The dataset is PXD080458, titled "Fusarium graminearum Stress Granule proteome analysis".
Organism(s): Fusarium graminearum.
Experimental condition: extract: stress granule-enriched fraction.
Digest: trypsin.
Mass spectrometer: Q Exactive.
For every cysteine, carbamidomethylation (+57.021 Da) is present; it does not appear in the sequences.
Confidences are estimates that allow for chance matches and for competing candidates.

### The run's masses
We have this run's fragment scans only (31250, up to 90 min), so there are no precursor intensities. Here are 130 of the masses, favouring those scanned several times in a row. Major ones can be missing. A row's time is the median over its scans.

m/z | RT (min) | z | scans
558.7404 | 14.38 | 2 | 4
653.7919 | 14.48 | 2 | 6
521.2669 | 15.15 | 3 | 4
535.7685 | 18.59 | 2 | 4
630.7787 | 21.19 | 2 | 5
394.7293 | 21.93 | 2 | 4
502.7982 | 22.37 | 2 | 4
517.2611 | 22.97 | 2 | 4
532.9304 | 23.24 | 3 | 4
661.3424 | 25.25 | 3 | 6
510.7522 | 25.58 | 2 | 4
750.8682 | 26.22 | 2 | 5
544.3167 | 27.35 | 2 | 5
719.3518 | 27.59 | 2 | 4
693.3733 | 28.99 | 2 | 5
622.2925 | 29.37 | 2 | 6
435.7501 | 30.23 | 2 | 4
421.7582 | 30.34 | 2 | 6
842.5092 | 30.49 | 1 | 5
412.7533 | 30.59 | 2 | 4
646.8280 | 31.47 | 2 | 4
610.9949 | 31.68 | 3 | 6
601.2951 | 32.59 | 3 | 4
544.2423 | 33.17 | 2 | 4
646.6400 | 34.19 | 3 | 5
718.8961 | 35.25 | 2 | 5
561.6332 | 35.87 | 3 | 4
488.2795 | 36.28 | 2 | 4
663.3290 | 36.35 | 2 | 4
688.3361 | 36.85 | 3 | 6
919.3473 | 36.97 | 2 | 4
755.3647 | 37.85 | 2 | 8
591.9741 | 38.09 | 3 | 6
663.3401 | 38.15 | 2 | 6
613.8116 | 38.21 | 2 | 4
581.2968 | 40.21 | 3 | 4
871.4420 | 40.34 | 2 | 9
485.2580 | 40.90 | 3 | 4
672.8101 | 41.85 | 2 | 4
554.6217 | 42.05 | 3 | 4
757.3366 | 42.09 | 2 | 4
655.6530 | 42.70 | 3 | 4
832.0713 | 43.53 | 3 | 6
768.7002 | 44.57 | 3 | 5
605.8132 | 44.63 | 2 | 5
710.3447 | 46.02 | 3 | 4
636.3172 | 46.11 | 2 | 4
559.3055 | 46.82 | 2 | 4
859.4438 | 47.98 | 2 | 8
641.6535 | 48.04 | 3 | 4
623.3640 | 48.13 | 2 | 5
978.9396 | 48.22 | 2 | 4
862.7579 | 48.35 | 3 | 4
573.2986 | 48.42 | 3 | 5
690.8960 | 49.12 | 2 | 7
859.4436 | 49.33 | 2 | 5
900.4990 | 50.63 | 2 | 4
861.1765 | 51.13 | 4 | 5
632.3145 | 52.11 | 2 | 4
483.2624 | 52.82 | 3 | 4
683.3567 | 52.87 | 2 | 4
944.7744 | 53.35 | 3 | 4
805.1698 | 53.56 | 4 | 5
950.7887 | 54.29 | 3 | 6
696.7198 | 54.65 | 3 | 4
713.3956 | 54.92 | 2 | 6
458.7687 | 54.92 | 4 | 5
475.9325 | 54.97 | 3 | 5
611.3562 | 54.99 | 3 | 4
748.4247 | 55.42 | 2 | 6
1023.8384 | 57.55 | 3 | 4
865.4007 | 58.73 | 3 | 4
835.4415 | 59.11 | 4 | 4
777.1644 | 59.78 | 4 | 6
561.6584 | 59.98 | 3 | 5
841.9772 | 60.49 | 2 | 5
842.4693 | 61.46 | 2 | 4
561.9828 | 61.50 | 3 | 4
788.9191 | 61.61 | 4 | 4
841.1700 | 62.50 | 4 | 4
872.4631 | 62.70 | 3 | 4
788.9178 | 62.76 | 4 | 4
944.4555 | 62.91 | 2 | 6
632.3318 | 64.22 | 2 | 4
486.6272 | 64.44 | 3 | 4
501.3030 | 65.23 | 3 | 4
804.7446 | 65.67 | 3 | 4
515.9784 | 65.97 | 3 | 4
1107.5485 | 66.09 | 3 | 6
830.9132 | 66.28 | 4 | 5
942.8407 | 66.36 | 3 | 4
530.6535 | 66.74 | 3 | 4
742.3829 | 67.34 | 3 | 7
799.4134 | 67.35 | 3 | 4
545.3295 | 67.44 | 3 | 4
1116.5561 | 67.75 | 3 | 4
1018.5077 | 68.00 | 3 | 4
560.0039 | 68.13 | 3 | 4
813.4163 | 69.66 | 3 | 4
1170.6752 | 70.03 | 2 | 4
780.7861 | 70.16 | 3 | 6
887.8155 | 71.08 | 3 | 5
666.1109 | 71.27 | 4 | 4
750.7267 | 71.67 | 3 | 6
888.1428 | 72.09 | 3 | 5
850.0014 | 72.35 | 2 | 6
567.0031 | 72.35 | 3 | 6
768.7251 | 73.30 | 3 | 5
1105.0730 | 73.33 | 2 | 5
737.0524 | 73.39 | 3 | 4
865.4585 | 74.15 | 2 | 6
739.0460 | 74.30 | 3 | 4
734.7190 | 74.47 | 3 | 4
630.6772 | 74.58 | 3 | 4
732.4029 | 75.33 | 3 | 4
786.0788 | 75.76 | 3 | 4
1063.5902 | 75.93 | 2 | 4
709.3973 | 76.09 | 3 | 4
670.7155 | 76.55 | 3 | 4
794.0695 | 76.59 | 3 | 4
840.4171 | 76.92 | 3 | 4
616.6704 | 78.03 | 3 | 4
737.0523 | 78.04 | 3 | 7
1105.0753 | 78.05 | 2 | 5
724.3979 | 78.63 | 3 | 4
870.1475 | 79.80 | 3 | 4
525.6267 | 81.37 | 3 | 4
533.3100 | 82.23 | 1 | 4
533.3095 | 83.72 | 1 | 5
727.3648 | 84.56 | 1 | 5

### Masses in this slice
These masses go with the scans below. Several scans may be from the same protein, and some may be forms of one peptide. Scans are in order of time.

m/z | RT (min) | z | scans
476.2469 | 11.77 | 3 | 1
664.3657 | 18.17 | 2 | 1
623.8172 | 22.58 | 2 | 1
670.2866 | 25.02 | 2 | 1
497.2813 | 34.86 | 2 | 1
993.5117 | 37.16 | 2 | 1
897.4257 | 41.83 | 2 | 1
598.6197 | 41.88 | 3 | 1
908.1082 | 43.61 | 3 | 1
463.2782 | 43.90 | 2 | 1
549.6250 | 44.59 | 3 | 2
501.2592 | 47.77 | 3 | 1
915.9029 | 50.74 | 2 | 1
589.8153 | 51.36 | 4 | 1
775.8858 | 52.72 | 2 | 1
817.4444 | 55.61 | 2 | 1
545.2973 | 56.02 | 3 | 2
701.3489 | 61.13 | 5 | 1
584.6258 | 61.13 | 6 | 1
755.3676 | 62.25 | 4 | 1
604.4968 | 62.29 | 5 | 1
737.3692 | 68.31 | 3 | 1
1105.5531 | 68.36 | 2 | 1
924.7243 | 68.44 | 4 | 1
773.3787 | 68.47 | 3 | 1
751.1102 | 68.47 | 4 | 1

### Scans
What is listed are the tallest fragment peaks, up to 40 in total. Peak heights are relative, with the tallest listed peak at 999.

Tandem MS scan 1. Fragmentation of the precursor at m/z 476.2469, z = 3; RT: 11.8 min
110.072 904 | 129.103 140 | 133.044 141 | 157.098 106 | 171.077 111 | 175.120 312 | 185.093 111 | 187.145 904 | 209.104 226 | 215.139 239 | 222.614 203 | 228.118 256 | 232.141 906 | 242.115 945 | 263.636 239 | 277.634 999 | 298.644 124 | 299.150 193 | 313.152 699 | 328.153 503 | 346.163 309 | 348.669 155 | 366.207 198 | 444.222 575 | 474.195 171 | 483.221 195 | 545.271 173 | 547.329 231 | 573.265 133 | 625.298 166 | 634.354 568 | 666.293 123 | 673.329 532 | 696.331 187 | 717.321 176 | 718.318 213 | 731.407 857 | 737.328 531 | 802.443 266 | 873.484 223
Putative IDs: {"HAHHAAAPSSLTAR": 0.99}
Protein: Major histocompatibility complex, class I (MDCFG202_LOCUS475045, A0A9N8WWP9, Gibberella zeae)
Interpreted peaks: 110.07 -> immonium H | 157.10 -> int. PS-CO | 175.12 -> y1 | 185.09 -> int. PS | 187.15 -> int. LT-CO | 209.10 -> b2 | 215.14 -> int. LT | 242.12 -> b4++ | 277.63 -> b5++ | 313.15 -> b6++ | 328.15 -> b3-H2O | 346.16 -> b3 | 348.67 -> b7++ | 366.21 -> y7++ | 483.22 -> b4 | 625.30 -> b6 | 634.35 -> y6 | 696.33 -> b7 | 731.41 -> y7 | 802.44 -> y8 | 873.48 -> y9

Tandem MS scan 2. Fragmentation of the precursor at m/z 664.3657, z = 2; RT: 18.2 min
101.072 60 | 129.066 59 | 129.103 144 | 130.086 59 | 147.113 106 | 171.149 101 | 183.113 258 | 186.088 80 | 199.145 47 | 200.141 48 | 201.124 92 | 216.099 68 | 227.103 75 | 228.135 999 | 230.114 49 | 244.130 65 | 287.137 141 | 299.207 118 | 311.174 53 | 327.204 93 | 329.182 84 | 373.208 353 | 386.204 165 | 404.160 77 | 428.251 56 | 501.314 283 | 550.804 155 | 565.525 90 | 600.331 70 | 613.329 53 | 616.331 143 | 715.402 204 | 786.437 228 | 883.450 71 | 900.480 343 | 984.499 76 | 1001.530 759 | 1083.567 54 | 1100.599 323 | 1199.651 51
Putative IDs: {"GAVVTNAVDKPEK": 0.99}
Protein: Major histocompatibility complex, class I (MDCFG202_LOCUS475045, A0A9N8WWP9, Gibberella zeae)
Interpreted peaks: 101.07 -> a2 | 129.07 -> b2 | 129.10 -> y1-H2O | 130.09 -> y1-NH3 | 147.11 -> y1 | 171.15 -> int. VV-CO | 183.11 -> int. VT-H2O | 186.09 -> int. NA | 199.15 -> int. VV | 200.14 -> a3 | 201.12 -> int. VT | 216.10 -> int. TN | 227.10 -> int. PE | 228.14 -> b3 | 244.13 -> int. DK | 287.14 -> int. TNA | 299.21 -> a4 | 327.20 -> b4 | 373.21 -> y3 | 386.20 -> int. VTNA | 428.25 -> b5 | 550.80 -> y10++ | 600.33 -> y11++ | 613.33 -> b7 | 616.33 -> y5 | 715.40 -> y6 | 786.44 -> y7 | 883.45 -> y8-NH3 | 900.48 -> y8 | 984.50 -> y9-NH3 | 1001.53 -> y9 | 1083.57 -> y10-NH3 | 1100.60 -> y10 | 1199.65 -> y11

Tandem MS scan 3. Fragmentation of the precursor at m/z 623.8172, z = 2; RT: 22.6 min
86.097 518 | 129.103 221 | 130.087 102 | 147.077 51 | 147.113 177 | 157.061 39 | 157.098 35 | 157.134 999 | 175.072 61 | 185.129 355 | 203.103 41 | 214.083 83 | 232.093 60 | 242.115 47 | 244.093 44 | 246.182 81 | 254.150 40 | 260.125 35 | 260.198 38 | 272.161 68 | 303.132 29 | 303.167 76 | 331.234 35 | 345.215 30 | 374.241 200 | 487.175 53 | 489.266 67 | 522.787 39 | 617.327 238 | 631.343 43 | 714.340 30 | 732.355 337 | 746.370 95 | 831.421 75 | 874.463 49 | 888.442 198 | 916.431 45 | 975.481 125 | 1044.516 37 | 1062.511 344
Putative IDs: {"AISSGVDGADGAVK": 0.99}
Protein: Major histocompatibility complex, class I (MDCFG202_LOCUS475045, A0A9N8WWP9, Gibberella zeae)
Interpreted peaks: 86.10 -> immonium L/I | 129.10 -> y1-H2O | 130.09 -> y1-NH3 | 147.08 -> int. SS-CO | 147.11 -> y1 | 157.06 -> int. SS-H2O | 157.10 -> int. GV | 157.13 -> a2 | 175.07 -> int. SS | 185.13 -> b2 | 214.08 -> int. SSG-H2O | 232.09 -> int. SSG | 244.09 -> int. DGA | 246.18 -> y2 | 254.15 -> b3-H2O | 272.16 -> b3 | 374.24 -> y4 | 489.27 -> y5 | 617.33 -> y7 | 714.34 -> y8-H2O | 732.36 -> y8 | 831.42 -> y9 | 888.44 -> y10 | 975.48 -> y11 | 1062.51 -> y12

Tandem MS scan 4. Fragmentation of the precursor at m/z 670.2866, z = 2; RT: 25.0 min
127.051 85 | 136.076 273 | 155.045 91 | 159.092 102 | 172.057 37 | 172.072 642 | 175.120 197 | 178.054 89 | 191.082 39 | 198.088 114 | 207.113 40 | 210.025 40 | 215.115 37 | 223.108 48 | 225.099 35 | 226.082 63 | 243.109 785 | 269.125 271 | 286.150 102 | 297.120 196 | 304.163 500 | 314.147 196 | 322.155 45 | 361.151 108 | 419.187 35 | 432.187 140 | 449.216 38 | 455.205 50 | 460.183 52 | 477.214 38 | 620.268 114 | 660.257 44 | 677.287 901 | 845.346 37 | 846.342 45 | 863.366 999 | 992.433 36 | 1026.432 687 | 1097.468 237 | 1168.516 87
Putative IDs: {"GNAAYWGSNDER": 0.99}
Protein: Methyltransferase domain-containing protein (FUG_LOCUS133080, A0A4E9D816, Gibberella zeae)
Interpreted peaks: 136.08 -> immonium Y | 155.05 -> b2-NH3 | 159.09 -> immonium W | 172.07 -> b2 | 175.12 -> y1 | 215.12 -> a3 | 225.10 -> b3-H2O | 226.08 -> b3-NH3 | 243.11 -> b3 | 286.15 -> y2-H2O | 297.12 -> b4-NH3 | 304.16 -> y2 | 314.15 -> b4 | 419.19 -> y3 | 432.19 -> y7++ | 449.22 -> a5 | 460.18 -> b5-NH3 | 477.21 -> b5 | 620.27 -> y5 | 660.26 -> y6-NH3 | 677.29 -> y6 | 846.34 -> y7-NH3 | 863.37 -> y7 | 1026.43 -> y8 | 1097.47 -> y9 | 1168.52 -> y10

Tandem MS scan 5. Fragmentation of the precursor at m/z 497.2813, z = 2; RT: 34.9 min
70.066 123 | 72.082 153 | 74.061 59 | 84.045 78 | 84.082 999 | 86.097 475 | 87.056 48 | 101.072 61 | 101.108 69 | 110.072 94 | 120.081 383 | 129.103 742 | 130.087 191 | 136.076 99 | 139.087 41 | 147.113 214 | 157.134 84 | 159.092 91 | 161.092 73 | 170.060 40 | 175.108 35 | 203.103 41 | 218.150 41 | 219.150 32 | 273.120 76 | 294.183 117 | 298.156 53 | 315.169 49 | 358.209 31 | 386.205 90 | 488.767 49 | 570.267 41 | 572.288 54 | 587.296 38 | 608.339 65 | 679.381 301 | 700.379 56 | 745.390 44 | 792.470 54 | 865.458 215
Putative IDs: unknown

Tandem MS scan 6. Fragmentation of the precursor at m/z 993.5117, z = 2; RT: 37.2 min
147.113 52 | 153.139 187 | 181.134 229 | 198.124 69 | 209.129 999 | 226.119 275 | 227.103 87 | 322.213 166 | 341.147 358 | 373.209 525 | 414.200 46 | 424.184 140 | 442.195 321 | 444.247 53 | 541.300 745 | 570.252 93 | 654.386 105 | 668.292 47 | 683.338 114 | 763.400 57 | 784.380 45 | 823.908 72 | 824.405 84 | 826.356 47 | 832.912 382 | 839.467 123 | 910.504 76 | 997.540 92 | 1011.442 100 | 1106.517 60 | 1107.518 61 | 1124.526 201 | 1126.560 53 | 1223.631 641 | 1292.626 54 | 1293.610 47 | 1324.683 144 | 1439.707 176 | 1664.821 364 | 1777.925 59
Putative IDs: no reliable match

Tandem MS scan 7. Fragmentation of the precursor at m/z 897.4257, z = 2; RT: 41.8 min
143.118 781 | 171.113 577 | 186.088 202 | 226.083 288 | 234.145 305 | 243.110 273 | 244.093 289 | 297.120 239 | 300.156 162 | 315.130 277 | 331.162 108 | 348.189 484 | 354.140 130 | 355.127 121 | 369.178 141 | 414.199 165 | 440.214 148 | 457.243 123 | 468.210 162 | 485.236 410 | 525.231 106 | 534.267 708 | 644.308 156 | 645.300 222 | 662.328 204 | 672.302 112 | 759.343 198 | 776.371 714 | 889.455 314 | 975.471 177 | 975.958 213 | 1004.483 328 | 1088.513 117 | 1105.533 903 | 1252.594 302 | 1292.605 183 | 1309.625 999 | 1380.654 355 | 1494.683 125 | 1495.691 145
Putative IDs: {"AVENAGFTDINQWNSK": 0.99}
Protein: Methyltransferase domain-containing protein (FUG_LOCUS133080, A0A4E9D816, Gibberella zeae)
Interpreted peaks: 143.12 -> a2 | 171.11 -> b2 | 186.09 -> int. NA | 226.08 -> int. EN-H2O | 234.15 -> y2 | 243.11 -> int. NQ | 244.09 -> int. EN | 297.12 -> int. ENA-H2O | 300.16 -> b3 | 315.13 -> int. ENA | 331.16 -> y3-NH3 | 348.19 -> y3 | 414.20 -> b4 | 457.24 -> a5 | 468.21 -> b5-NH3 | 485.24 -> b5 | 525.23 -> b6-NH3 | 534.27 -> y4 | 645.30 -> y5-NH3 | 662.33 -> y5 | 672.30 -> b7-NH3 | 759.34 -> y6-NH3 | 776.37 -> y6 | 889.46 -> y7 | 1004.48 -> y8 | 1088.51 -> y9-NH3 | 1105.53 -> y9 | 1252.59 -> y10 | 1292.61 -> y11-NH3 | 1309.63 -> y11 | 1380.65 -> y12

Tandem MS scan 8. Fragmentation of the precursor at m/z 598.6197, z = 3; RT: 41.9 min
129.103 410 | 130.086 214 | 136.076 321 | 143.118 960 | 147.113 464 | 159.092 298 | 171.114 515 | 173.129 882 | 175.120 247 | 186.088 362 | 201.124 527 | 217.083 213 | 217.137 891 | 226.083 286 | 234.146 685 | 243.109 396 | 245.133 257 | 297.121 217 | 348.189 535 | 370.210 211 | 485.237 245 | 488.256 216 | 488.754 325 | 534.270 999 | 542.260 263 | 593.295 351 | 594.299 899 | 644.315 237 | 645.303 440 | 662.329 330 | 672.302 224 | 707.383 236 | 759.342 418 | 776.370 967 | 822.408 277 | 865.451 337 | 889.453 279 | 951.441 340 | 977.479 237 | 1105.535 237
The same neutral mass as scan 7, in a different charge state and at about the same time. The peaks in common include scan 7's b5, y2, y3, y4, y5, y6, y7 and y9.
Putative IDs: {"AVENAGFTDINQWNSK": 0.99}
Protein: Methyltransferase domain-containing protein (FUG_LOCUS133080, A0A4E9D816, Gibberella zeae)
Interpreted peaks: 129.10 -> y1-H2O | 130.09 -> y1-NH3 | 143.12 -> a2 | 147.11 -> y1 | 159.09 -> immonium W | 171.11 -> b2 | 186.09 -> int. NA | 217.08 -> int. TD | 234.15 -> y2 | 243.11 -> int. NQ | 348.19 -> y3 | 485.24 -> b5 | 534.27 -> y4 | 542.26 -> b6 | 644.32 -> y5-H2O | 645.30 -> y5-NH3 | 662.33 -> y5 | 672.30 -> b7-NH3 | 759.34 -> y6-NH3 | 776.37 -> y6 | 889.45 -> y7 | 1105.54 -> y9

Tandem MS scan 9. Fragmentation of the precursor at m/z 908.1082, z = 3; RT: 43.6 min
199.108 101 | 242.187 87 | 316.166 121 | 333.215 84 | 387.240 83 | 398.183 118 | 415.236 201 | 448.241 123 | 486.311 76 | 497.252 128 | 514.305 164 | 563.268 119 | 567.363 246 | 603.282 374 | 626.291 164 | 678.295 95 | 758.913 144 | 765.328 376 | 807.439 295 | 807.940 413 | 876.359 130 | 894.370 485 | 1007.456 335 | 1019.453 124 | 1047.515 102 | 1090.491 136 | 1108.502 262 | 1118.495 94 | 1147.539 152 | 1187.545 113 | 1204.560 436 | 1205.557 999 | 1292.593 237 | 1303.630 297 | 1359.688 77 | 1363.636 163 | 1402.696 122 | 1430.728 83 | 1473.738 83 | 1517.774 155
Putative IDs: {"VLKPGGWVETYEASPTIESDDDSVK": 0.90}
Protein: Methyltransferase domain-containing protein (FUG_LOCUS133080, A0A4E9D816, Gibberella zeae)
Interpreted peaks: 199.11 -> int. PT | 242.19 -> int. LK | 333.22 -> y3 | 398.18 -> int. PGGW | 448.24 -> y4 | 497.25 -> int. PGGWV | 563.27 -> y5 | 603.28 -> y11++ | 626.29 -> int. PGGWVE | 678.30 -> y6 | 765.33 -> y7 | 876.36 -> y8-H2O | 894.37 -> y8 | 1007.46 -> y9 | 1090.49 -> y10-H2O | 1108.50 -> y10 | 1187.55 -> y11-H2O | 1205.56 -> y11 | 1292.59 -> y12 | 1359.69 -> b12 | 1363.64 -> y13 | 1430.73 -> b13 | 1517.77 -> b14
Another precursor seems to contribute: VPFAVVGANNEITSADGR, charge 2, m/z 908.96; its peaks: 415.24 -> b4 | 514.31 -> b5 | 1147.54 -> y11 | 1204.56 -> y12 | 1303.63 -> y13 | 1402.70 -> y14 | 1473.74 -> y15

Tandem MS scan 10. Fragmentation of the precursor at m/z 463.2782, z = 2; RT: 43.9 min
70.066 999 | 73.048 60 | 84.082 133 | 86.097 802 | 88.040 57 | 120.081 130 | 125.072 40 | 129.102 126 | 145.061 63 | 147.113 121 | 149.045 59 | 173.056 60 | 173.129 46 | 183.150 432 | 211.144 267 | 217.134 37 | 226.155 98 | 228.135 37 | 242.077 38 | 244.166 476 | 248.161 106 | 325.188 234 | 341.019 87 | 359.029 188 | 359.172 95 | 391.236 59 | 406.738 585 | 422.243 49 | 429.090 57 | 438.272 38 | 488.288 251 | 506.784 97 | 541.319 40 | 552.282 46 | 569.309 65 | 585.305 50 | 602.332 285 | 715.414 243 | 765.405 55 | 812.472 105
Putative IDs: {"LPLNPFPK": 0.99}
Protein: Methyltransferase domain-containing protein (FUG_LOCUS133080, A0A4E9D816, Gibberella zeae)
Interpreted peaks: 70.07 -> immonium P | 84.08 -> immonium K-NH3 | 86.10 -> immonium L/I | 120.08 -> immonium F | 129.10 -> y1-H2O | 147.11 -> y1 | 183.15 -> a2 | 211.14 -> b2 | 226.16 -> y2-H2O | 228.14 -> int. LN | 244.17 -> y2 | 325.19 -> int. PLN | 359.17 -> int. NPF | 391.24 -> y3 | 406.74 -> y7++ | 422.24 -> int. PLNP | 438.27 -> b4 | 488.29 -> y4 | 569.31 -> int. PLNPF | 585.31 -> y5-NH3 | 602.33 -> y5 | 715.41 -> y6 | 812.47 -> y7

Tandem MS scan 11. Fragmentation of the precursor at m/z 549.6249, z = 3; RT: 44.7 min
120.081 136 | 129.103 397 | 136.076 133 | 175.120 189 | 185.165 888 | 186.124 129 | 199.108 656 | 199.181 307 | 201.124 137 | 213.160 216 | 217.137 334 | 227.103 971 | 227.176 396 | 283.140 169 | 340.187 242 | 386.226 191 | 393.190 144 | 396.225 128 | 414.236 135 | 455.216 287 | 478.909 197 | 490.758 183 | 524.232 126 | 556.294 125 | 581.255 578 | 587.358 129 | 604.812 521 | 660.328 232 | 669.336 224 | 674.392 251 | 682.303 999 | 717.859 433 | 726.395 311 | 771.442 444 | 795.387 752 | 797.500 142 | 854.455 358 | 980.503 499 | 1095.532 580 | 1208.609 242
Putative IDs: unassigned

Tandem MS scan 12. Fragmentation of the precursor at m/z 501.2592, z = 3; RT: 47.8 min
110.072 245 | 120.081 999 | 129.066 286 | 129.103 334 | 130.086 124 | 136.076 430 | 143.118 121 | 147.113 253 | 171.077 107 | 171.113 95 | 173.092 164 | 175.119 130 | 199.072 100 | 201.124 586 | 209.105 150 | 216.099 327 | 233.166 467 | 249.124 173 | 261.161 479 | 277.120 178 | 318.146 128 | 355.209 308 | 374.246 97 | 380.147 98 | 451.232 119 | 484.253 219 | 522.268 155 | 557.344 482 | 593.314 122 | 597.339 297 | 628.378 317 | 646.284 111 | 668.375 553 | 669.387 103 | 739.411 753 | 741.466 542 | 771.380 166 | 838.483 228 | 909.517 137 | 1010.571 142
Putative IDs: {"TNFETAVAALEHAK": 0.99}
Protein: cystathionine gamma-lyase (FUG_LOCUS257701, A0A2H3GAB9, Gibberella zeae)
Interpreted peaks: 110.07 -> immonium H | 120.08 -> immonium F | 129.10 -> y1-H2O | 130.09 -> y1-NH3 | 143.12 -> int. AV-CO | 147.11 -> y1 | 171.11 -> int. AV | 173.09 -> int. TA | 199.07 -> b2-NH3 | 201.12 -> y2-NH3 | 209.11 -> int. HA | 216.10 -> b2 | 249.12 -> int. FE-CO | 277.12 -> int. FE | 355.21 -> y3 | 451.23 -> int. ALEH | 484.25 -> y4 | 597.34 -> y5 | 646.28 -> b6-H2O | 668.38 -> y6 | 739.41 -> y7 | 838.48 -> y8 | 909.52 -> y9 | 1010.57 -> y10

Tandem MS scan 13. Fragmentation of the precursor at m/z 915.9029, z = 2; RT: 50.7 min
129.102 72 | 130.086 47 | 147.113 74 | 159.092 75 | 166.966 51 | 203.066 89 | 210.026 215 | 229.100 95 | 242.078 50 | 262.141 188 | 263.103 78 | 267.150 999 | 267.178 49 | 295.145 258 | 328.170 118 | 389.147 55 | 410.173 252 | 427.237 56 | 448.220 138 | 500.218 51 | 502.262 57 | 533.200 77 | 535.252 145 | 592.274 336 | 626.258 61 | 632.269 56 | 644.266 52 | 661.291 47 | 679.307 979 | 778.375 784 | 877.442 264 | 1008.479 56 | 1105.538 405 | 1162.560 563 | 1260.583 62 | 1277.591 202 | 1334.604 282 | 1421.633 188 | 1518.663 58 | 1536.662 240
Putative IDs: {"SDFFNDPECVMQLTK": 0.85}
Protein: U6 small nuclear RNA (adenine-(43)-N(6))-methyltransferase (FUG_LOCUS416587, A0A679NV65, Gibberella zeae)
Interpreted peaks: 129.10 -> y1-H2O | 130.09 -> y1-NH3 | 147.11 -> y1 | 203.07 -> b2 | 1008.48 -> y8 | 1105.54 -> y9 | 1334.60 -> y11

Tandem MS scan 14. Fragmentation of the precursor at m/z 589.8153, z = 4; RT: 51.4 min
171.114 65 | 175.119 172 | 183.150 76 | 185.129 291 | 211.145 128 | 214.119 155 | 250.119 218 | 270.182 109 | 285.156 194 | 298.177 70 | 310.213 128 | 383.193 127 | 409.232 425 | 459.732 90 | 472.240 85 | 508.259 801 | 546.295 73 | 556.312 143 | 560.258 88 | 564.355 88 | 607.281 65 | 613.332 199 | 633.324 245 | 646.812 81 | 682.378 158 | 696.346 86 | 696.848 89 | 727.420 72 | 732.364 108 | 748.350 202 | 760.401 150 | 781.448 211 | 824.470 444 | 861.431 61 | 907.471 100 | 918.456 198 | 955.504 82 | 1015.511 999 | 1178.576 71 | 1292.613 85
Putative IDs: {"ALEASPLVIAVNYPGLDSHPHR": 0.99}
Protein: cystathionine gamma-lyase (FUG_LOCUS257701, A0A2H3GAB9, Gibberella zeae)
Interpreted peaks: 171.11 -> int. AV | 175.12 -> y1 | 183.15 -> int. PL-CO | 185.13 -> b2 | 211.15 -> int. PL | 214.12 -> int. VN | 250.12 -> y6+++ | 285.16 -> int. AVN | 298.18 -> int. SPL | 310.21 -> int. PLV | 383.19 -> int. PGLD | 409.23 -> y3 | 459.73 -> y8++ | 472.24 -> b5 | 508.26 -> y9++ | 546.30 -> y4 | 607.28 -> int. PGLDSH | 633.32 -> y5 | 646.81 -> y11++ | 682.38 -> b7 | 696.35 -> y12++ | 696.85 -> y12++ iso1 | 748.35 -> y6 | 781.45 -> b8 | 861.43 -> y7 | 918.46 -> y8 | 1015.51 -> y9 | 1178.58 -> y10 | 1292.61 -> y11
Another precursor seems to contribute: QGEINEHSLEMHMPYLYLR, charge 4, m/z 590.78; its peaks: 564.36 -> y4 | 727.42 -> y5 | 824.47 -> y6 | 955.50 -> y7

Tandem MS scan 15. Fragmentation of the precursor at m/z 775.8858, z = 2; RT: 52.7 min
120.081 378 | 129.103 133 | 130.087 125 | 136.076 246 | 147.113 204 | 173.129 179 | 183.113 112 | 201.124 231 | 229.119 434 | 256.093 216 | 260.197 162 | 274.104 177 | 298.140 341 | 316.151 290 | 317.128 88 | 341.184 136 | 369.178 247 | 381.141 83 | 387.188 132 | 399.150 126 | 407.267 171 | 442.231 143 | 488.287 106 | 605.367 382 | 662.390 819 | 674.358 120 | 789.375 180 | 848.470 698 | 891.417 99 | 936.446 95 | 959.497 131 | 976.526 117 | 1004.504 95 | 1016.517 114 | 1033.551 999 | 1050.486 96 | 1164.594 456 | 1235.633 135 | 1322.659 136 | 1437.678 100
Putative IDs: {"LDSAMGQWGPTFIK": 0.99}
Protein: Methyltransferase domain-containing protein (FUG_LOCUS133080, A0A4E9D816, Gibberella zeae)
Interpreted peaks: 120.08 -> immonium F | 129.10 -> y1-H2O | 130.09 -> y1-NH3 | 147.11 -> y1 | 201.12 -> a2 | 229.12 -> b2 | 256.09 -> int. DSA-H2O | 260.20 -> y2 | 274.10 -> int. DSA | 298.14 -> b3-H2O | 316.15 -> b3 | 317.13 -> int. MGQ | 369.18 -> b4-H2O | 387.19 -> b4 | 407.27 -> y3 | 605.37 -> y5 | 662.39 -> y6 | 848.47 -> y7 | 959.50 -> y8-NH3 | 976.53 -> y8 | 1016.52 -> y9-NH3 | 1033.55 -> y9 | 1164.59 -> y10 | 1235.63 -> y11 | 1322.66 -> y12 | 1437.68 -> y13

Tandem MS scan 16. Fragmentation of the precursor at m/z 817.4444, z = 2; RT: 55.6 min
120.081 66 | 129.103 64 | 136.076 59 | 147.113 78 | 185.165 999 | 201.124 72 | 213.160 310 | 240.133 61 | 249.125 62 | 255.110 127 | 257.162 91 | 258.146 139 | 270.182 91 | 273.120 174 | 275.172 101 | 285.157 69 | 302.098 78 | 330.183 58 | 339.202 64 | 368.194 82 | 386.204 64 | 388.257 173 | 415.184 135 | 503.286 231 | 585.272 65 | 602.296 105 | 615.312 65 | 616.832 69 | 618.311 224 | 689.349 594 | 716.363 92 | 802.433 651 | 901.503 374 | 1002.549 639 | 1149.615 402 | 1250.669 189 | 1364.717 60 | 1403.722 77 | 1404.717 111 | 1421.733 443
Putative IDs: {"VIGNTFTVIADDLQK": 0.99}
Protein: Methyltransferase domain-containing protein (FUG_LOCUS133080, A0A4E9D816, Gibberella zeae)
Interpreted peaks: 120.08 -> immonium F | 129.10 -> y1-H2O | 147.11 -> y1 | 185.17 -> a2 | 201.12 -> int. TV | 213.16 -> b2 | 249.13 -> int. TF | 255.11 -> int. GNT-H2O | 257.16 -> y2-H2O | 258.15 -> y2-NH3 | 270.18 -> b3 | 273.12 -> int. GNT | 275.17 -> y2 | 285.16 -> int. IGN | 302.10 -> int. ADD | 386.20 -> int. IGNT | 388.26 -> y3 | 415.18 -> int. IADD | 503.29 -> y4 | 615.31 -> b6-NH3 | 616.83 -> y11-H2O++ | 618.31 -> y5 | 689.35 -> y6 | 716.36 -> b7-NH3 | 802.43 -> y7 | 901.50 -> y8 | 1002.55 -> y9 | 1149.62 -> y10 | 1250.67 -> y11 | 1364.72 -> y12 | 1403.72 -> y13-H2O | 1404.72 -> y13-NH3 | 1421.73 -> y13

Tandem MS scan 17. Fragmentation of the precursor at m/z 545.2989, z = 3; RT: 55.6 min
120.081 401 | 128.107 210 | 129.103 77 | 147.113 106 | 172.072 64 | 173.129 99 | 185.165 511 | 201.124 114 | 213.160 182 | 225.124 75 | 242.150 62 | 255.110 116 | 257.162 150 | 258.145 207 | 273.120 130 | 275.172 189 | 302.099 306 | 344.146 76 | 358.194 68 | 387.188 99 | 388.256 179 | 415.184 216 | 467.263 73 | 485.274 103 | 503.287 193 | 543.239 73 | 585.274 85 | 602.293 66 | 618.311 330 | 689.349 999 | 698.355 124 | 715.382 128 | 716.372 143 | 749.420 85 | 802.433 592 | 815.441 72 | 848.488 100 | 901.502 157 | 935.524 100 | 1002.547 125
The same neutral mass as scan 16, in a different charge state and at about the same time. The peaks in common include scan 16's y2, y3, y4, y5, y6, y7, y8 and y9.
Putative IDs: {"VIGNTFTVIADDLQK": 0.99}
Protein: Methyltransferase domain-containing protein (FUG_LOCUS133080, A0A4E9D816, Gibberella zeae)
Interpreted peaks: 120.08 -> immonium F | 129.10 -> y1-H2O | 147.11 -> y1 | 172.07 -> int. GN | 173.13 -> int. TV-CO | 185.17 -> a2 | 201.12 -> int. TV | 213.16 -> b2 | 242.15 -> int. LQ | 255.11 -> int. GNT-H2O | 257.16 -> y2-H2O | 258.15 -> y2-NH3 | 273.12 -> int. GNT | 275.17 -> y2 | 302.10 -> int. ADD | 344.15 -> int. DDL | 388.26 -> y3 | 415.18 -> int. IADD | 467.26 -> b5-H2O | 485.27 -> b5 | 503.29 -> y4 | 618.31 -> y5 | 689.35 -> y6 | 715.38 -> b7-H2O | 802.43 -> y7 | 901.50 -> y8 | 1002.55 -> y9

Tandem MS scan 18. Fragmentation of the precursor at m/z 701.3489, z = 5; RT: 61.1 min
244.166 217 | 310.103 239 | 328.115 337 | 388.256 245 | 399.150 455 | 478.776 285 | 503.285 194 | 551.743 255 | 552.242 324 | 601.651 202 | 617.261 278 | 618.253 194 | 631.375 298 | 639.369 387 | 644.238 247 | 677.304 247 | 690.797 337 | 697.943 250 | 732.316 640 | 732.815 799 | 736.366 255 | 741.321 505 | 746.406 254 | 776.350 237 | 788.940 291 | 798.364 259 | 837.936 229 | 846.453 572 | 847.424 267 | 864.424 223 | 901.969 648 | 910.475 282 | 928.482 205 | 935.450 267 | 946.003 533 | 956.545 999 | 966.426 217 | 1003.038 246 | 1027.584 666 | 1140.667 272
Putative IDs: {"QSEAMDIAHHMFTLAQDGELHLAPLDKDIQK": 0.90}
Protein: Methyltransferase domain-containing protein (FUG_LOCUS133080, A0A4E9D816, Gibberella zeae)
Interpreted peaks: 328.12 -> b3-NH3 | 388.26 -> y3 | 399.15 -> b4-NH3 | 478.78 -> y8++ | 503.29 -> y4 | 551.74 -> b10-H2O++ | 552.24 -> b10-H2O++ iso1 | 617.26 -> b11-H2O++ | 631.38 -> y5 | 639.37 -> y11++ | 644.24 -> b6-H2O | 690.80 -> b12-H2O++ | 697.94 -> precursor-NH3^5 | 741.32 -> b13-H2O++ | 746.41 -> y6 | 788.94 -> y14++ | 798.36 -> b14-NH3++ | 837.94 -> y15-NH3++ | 846.45 -> y15++ | 901.97 -> y16-NH3++ | 910.48 -> y16++ | 946.00 -> y17++ | 956.55 -> y8 | 1027.58 -> y9 | 1140.67 -> y10

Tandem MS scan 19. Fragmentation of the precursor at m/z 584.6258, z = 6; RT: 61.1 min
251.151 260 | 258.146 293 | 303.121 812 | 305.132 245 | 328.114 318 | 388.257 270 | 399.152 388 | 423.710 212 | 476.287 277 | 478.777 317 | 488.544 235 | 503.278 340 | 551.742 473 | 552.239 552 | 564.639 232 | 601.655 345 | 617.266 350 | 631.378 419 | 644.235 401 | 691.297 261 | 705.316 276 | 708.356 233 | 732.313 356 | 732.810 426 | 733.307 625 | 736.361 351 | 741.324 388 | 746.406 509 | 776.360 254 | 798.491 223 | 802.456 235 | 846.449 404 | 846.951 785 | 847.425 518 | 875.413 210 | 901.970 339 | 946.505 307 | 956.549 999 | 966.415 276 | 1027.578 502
The same neutral mass as scan 18, in a different charge state and at about the same time. The peaks in common include that scan's y3, y4, y5, y6, y8, y8++, y9 and y15++.
Putative IDs: {"QSEAMDIAHHMFTLAQDGELHLAPLDKDIQK": 0.60}
Protein: Methyltransferase domain-containing protein (FUG_LOCUS133080, A0A4E9D816, Gibberella zeae), if the peptide is right
Interpreted peaks: 251.15 -> int. LH | 258.15 -> y2-NH3 | 328.11 -> b3-NH3 | 388.26 -> y3 | 399.15 -> b4-NH3 | 478.78 -> y8++ | 503.28 -> y4 | 551.74 -> b10-H2O++ | 552.24 -> b10-NH3++ | 564.64 -> y15+++ | 617.27 -> b11-H2O++ | 631.38 -> y5 | 644.24 -> b6-H2O | 691.30 -> b12-NH3++ | 741.32 -> b13-H2O++ | 746.41 -> y6 | 846.45 -> y15++ | 846.95 -> y15++ iso1 | 901.97 -> y16-NH3++ | 956.55 -> y8 | 966.42 -> b9-NH3 | 1027.58 -> y9

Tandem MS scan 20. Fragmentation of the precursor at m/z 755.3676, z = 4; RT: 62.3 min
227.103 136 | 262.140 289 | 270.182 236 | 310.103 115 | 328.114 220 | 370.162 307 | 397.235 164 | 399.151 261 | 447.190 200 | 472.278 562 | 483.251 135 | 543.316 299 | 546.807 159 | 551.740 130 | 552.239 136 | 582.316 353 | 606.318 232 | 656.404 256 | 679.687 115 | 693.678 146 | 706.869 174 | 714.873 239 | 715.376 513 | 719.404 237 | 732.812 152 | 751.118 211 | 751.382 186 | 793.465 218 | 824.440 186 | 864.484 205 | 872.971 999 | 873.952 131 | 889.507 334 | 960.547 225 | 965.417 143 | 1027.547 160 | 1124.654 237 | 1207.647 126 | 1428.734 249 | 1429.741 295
Relative to scan 18, this peptide measures about 484.27 Da lighter. Shifted by that mass, divided by the ion's charge: scan 18's y6 to 262.14 (y2 here), y8 to 472.28 (y4 here), y9 to 543.32 (y5 here), y10 to 656.40 (y6 here), y11++ to 397.24 (y7++ here).
Putative IDs: {"QSEAMDIAHHMFTLAQDGELHLAPLDK": 0.90}
Protein: Methyltransferase domain-containing protein (FUG_LOCUS133080, A0A4E9D816, Gibberella zeae)
Interpreted peaks: 262.14 -> y2 | 328.11 -> b3-NH3 | 397.24 -> y7++ | 399.15 -> b4-NH3 | 472.28 -> y4 | 543.32 -> y5 | 546.81 -> y10++ | 551.74 -> b10-H2O++ | 552.24 -> b10-NH3++ | 656.40 -> y6 | 751.12 -> precursor-NH3++++ | 793.47 -> y7 | 889.51 -> y8-NH3 | 965.42 -> b9-H2O | 1207.65 -> y11

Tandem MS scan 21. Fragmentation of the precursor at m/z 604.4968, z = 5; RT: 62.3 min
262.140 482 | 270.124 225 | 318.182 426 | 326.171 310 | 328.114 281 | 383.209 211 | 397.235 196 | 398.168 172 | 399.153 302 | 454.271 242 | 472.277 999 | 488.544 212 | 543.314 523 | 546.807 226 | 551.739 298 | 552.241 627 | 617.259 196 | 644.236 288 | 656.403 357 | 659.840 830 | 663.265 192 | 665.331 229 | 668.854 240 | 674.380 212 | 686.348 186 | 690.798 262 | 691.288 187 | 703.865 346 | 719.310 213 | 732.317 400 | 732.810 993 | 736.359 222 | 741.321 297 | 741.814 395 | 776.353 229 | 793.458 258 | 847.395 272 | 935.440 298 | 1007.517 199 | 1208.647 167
The same neutral mass as scan 20, at another charge and at about the same time. The peaks in common include scan 20's y2, y4, y5, y6, y7, y7++ and y10++.
Putative IDs: {"QSEAMDIAHHMFTLAQDGELHLAPLDK": 0.90}
Protein: Methyltransferase domain-containing protein (FUG_LOCUS133080, A0A4E9D816, Gibberella zeae)
Interpreted peaks: 262.14 -> y2 | 326.17 -> int. PLD | 328.11 -> b3-NH3 | 397.24 -> y7++ | 398.17 -> b4-H2O | 399.15 -> b4-NH3 | 454.27 -> y4-H2O | 472.28 -> y4 | 543.31 -> y5 | 546.81 -> y10++ | 551.74 -> b10-H2O++ | 617.26 -> b11-H2O++ | 644.24 -> b6-H2O | 656.40 -> y6 | 659.84 -> y12-NH3++ | 690.80 -> b12-H2O++ | 691.29 -> b12-NH3++ | 703.87 -> y13++ | 741.32 -> b13-H2O++ | 741.81 -> b13-NH3++ | 793.46 -> y7

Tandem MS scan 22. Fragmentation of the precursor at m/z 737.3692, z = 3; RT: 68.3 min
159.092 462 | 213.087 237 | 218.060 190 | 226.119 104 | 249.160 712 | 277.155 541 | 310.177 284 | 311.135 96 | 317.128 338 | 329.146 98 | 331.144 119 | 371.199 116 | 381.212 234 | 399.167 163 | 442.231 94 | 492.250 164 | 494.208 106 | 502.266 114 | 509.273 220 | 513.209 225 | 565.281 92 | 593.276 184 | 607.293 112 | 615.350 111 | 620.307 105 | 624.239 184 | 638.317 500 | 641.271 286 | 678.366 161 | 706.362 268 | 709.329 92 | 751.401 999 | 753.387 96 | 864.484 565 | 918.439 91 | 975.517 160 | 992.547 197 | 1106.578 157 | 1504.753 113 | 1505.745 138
Putative IDs: {"YLVGCIPDWNQLLEQAYK": 0.99}
Protein: Methyltransferase domain-containing protein (FUG_LOCUS133080, A0A4E9D816, Gibberella zeae)
Interpreted peaks: 159.09 -> immonium W | 213.09 -> int. PD | 218.06 -> int. GC | 249.16 -> a2 | 277.16 -> b2 | 310.18 -> y2 | 311.14 -> int. EQA-H2O | 317.13 -> int. VGC | 329.15 -> int. EQA | 331.14 -> int. GCI | 381.21 -> y3 | 399.17 -> int. PDW | 442.23 -> int. LEQA | 492.25 -> y4-NH3 | 509.27 -> y4 | 513.21 -> int. PDWN | 565.28 -> a5 | 593.28 -> b5 | 620.31 -> y5-H2O | 638.32 -> y5 | 641.27 -> int. PDWNQ | 678.37 -> a6 | 706.36 -> b6 | 751.40 -> y6 | 864.48 -> y7 | 918.44 -> b8 | 975.52 -> y8-NH3 | 992.55 -> y8 | 1106.58 -> y9 | 1504.75 -> y12 | 1505.75 -> y12 iso1

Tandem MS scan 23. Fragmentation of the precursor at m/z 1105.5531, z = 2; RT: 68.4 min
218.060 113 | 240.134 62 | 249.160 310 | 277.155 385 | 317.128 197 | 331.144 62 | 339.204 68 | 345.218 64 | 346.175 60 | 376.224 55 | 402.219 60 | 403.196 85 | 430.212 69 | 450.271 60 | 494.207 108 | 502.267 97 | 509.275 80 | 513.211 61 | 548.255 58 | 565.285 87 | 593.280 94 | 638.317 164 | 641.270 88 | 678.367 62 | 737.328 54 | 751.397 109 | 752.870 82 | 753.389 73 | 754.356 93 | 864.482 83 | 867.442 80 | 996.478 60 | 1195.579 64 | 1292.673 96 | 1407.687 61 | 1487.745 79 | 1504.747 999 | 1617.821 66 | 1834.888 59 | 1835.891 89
The same neutral mass as scan 22, at another charge and at about the same time. Shared peaks include scan 22's b2, b5, y4, y5, y6, y7 and y12.
Putative IDs: {"YLVGCIPDWNQLLEQAYK": 0.99}
Protein: Methyltransferase domain-containing protein (FUG_LOCUS133080, A0A4E9D816, Gibberella zeae)
Interpreted peaks: 218.06 -> int. GC | 249.16 -> a2 | 277.16 -> b2 | 317.13 -> int. VGC | 331.14 -> int. GCI | 376.22 -> b3 | 430.21 -> int. LVGC | 509.28 -> y4 | 513.21 -> int. PDWN | 565.29 -> a5 | 593.28 -> b5 | 638.32 -> y5 | 641.27 -> int. PDWNQ | 751.40 -> y6 | 752.87 -> y12++ | 754.36 -> int. PDWNQL | 864.48 -> y7 | 1292.67 -> y10 | 1407.69 -> y11 | 1487.75 -> y12-NH3 | 1504.75 -> y12 | 1617.82 -> y13 | 1834.89 -> y15 | 1835.89 -> y15 iso1

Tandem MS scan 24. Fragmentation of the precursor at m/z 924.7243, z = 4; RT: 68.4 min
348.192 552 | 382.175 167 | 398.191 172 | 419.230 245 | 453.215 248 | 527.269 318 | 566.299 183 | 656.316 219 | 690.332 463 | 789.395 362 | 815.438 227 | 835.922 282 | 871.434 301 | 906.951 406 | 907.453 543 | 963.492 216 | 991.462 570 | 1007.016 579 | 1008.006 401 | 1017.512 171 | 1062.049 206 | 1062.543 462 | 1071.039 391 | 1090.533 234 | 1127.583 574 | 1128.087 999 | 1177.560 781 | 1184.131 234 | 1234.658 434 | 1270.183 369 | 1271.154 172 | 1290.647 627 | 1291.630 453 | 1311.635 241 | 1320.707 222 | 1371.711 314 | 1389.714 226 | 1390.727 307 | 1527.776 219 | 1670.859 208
Putative IDs: {"YALAFSSGSATTATILQSLAAGSHVISVSDVYGGTHR": 0.99}
Protein: cystathionine gamma-lyase (FUG_LOCUS257701, A0A2H3GAB9, Gibberella zeae)
Interpreted peaks: 348.19 -> b3 | 419.23 -> b4 | 453.22 -> y4-NH3 | 527.27 -> y5 | 566.30 -> b5 | 690.33 -> y6 | 789.40 -> y7 | 835.92 -> y16++ | 871.43 -> y17++ | 906.95 -> y18++ | 907.45 -> y18++ iso1 | 963.49 -> y19++ | 991.46 -> y9 | 1007.02 -> y20++ | 1062.05 -> y21-H2O++ | 1062.54 -> y21-NH3++ | 1071.04 -> y21++ | 1090.53 -> y10 | 1127.58 -> y22++ | 1128.09 -> y22++ iso1 | 1177.56 -> y11 | 1184.13 -> y23++ | 1234.66 -> y24++ | 1270.18 -> y25++ | 1290.65 -> y12 | 1311.64 -> b14-H2O | 1320.71 -> y26++ | 1371.71 -> y13-H2O | 1389.71 -> y13 | 1390.73 -> y13 iso1

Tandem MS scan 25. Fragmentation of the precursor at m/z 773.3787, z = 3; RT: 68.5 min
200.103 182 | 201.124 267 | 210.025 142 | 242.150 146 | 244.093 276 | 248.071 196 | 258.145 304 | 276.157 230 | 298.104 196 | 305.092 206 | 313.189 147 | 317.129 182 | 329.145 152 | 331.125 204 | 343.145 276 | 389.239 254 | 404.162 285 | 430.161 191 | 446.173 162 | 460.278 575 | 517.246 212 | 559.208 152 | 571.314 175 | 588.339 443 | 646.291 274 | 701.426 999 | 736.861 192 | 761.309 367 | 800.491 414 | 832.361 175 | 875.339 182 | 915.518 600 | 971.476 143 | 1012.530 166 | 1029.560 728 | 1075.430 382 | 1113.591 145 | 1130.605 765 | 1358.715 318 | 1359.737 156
Putative IDs: {"ISCGVEDAQDLTNDVLQALEK": 0.99}
Protein: cystathionine gamma-lyase (FUG_LOCUS257701, A0A2H3GAB9, Gibberella zeae)
Interpreted peaks: 200.10 -> int. AQ | 201.12 -> b2 | 242.15 -> int. LQ | 244.09 -> int. QD | 248.07 -> int. SC | 258.15 -> y2-H2O | 276.16 -> y2 | 305.09 -> int. SCG | 313.19 -> int. LQA | 317.13 -> int. CGV | 329.15 -> int. NDV | 331.13 -> int. TND | 343.15 -> b3-H2O | 389.24 -> y3 | 404.16 -> int. SCGV | 430.16 -> int. DAQD | 446.17 -> int. CGVE | 460.28 -> y4 | 517.25 -> b5 | 571.31 -> y5-NH3 | 588.34 -> y5 | 646.29 -> b6 | 701.43 -> y6 | 761.31 -> b7 | 800.49 -> y7 | 832.36 -> b8 | 915.52 -> y8 | 1012.53 -> y9-NH3 | 1029.56 -> y9 | 1075.43 -> b10 | 1113.59 -> y10-NH3 | 1130.61 -> y10 | 1358.72 -> y12

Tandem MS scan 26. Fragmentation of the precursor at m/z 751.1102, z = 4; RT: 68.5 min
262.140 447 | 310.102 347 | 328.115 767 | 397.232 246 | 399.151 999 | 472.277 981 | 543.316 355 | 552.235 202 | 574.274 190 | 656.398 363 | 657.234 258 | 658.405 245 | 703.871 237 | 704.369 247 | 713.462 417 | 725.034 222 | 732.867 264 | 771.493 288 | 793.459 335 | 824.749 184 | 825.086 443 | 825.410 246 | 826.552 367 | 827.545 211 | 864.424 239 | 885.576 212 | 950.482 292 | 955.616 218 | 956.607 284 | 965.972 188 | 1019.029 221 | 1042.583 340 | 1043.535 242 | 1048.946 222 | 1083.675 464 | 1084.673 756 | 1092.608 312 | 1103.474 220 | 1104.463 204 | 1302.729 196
Relative to scan 20, this peptide measures about 17.03 Da lighter. Shared peaks include scan 20's y2, y4, y5, y6, y7 and y7++.
Putative IDs: {"[-17.0265]-QSEAMDIAHHMFTLAQDGELHLAPLDK": 0.90}
Protein: Methyltransferase domain-containing protein (FUG_LOCUS133080, A0A4E9D816, Gibberella zeae)
Interpreted peaks: 262.14 -> y2 | 310.10 -> b3-H2O | 328.12 -> b3 | 397.23 -> y7++ | 399.15 -> b4 | 472.28 -> y4 | 543.32 -> y5 | 552.24 -> b10++ | 656.40 -> y6 | 703.87 -> y13++ | 704.37 -> y13++ iso1 | 725.03 -> y19+++ | 793.46 -> y7 | 824.75 -> y22+++ | 825.09 -> y22+++ iso1 | 1092.61 -> y10

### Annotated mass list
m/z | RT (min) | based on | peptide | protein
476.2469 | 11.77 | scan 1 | HAHHAAAPSSLTAR | Major histocompatibility complex, class I (A0A9N8WWP9)
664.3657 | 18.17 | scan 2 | GAVVTNAVDKPEK | Major histocompatibility complex, class I (A0A9N8WWP9)
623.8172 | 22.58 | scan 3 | AISSGVDGADGAVK | Major histocompatibility complex, class I (A0A9N8WWP9)
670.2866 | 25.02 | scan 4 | GNAAYWGSNDER | Methyltransferase domain-containing protein (A0A4E9D816)
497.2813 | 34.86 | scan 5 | unknown | -
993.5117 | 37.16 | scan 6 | unknown | -
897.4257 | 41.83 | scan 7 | AVENAGFTDINQWNSK | Methyltransferase domain-containing protein (A0A4E9D816)
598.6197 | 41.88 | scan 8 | AVENAGFTDINQWNSK | Methyltransferase domain-containing protein (A0A4E9D816)
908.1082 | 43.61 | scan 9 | VLKPGGWVETYEASPTIESDDDSVK | Methyltransferase domain-containing protein (A0A4E9D816)
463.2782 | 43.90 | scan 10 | LPLNPFPK | Methyltransferase domain-containing protein (A0A4E9D816)
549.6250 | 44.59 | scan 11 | unknown | -
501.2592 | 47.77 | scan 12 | TNFETAVAALEHAK | cystathionine gamma-lyase (A0A2H3GAB9)
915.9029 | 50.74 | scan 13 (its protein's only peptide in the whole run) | SDFFNDPECVMQLTK | U6 small nuclear RNA (adenine-(43)-N(6))-methyltransferase (A0A679NV65) (rests on one peptide)
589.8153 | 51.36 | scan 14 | ALEASPLVIAVNYPGLDSHPHR | cystathionine gamma-lyase (A0A2H3GAB9)
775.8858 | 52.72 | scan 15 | LDSAMGQWGPTFIK | Methyltransferase domain-containing protein (A0A4E9D816)
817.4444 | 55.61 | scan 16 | VIGNTFTVIADDLQK | Methyltransferase domain-containing protein (A0A4E9D816)
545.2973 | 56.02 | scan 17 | VIGNTFTVIADDLQK | Methyltransferase domain-containing protein (A0A4E9D816)
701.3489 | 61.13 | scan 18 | QSEAMDIAHHMFTLAQDGELHLAPLDKDIQK | Methyltransferase domain-containing protein (A0A4E9D816)
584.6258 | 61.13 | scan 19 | QSEAMDIAHHMFTLAQDGELHLAPLDKDIQK (uncertain) | Methyltransferase domain-containing protein (A0A4E9D816), if the peptide is right
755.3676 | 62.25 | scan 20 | QSEAMDIAHHMFTLAQDGELHLAPLDK | Methyltransferase domain-containing protein (A0A4E9D816)
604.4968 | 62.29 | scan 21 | QSEAMDIAHHMFTLAQDGELHLAPLDK | Methyltransferase domain-containing protein (A0A4E9D816)
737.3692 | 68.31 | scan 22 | YLVGCIPDWNQLLEQAYK | Methyltransferase domain-containing protein (A0A4E9D816)
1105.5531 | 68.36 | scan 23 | YLVGCIPDWNQLLEQAYK | Methyltransferase domain-containing protein (A0A4E9D816)
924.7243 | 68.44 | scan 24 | YALAFSSGSATTATILQSLAAGSHVISVSDVYGGTHR | cystathionine gamma-lyase (A0A2H3GAB9)
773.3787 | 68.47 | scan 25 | ISCGVEDAQDLTNDVLQALEK | cystathionine gamma-lyase (A0A2H3GAB9)
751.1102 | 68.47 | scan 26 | [-17.0265]-QSEAMDIAHHMFTLAQDGELHLAPLDK | Methyltransferase domain-containing protein (A0A4E9D816)

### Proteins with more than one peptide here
- Scans 1, 2 and 3: 3 peptides of Major histocompatibility complex, class I (MDCFG202_LOCUS475045, A0A9N8WWP9, Gibberella zeae). These scans cover residues 67-80, 213-226 and 236-248 of its 435 residues.
- Scans 4, 7, 8, 9, 10, 15, 16, 17, 18, 20, 21, 22, 23 and 26: 9 peptides of Methyltransferase domain-containing protein (FUG_LOCUS133080, A0A4E9D816, Gibberella zeae). These scans cover residues 78-120, 186-242, 246-260 and 262-285 of its 454 residues. Scan 19 may belong here too.
- Scans 12, 14, 24 and 25: 4 peptides of cystathionine gamma-lyase (FUG_LOCUS257701, A0A2H3GAB9, Gibberella zeae). These scans cover residues 75-125, 283-304 and 382-402 of its 423 residues.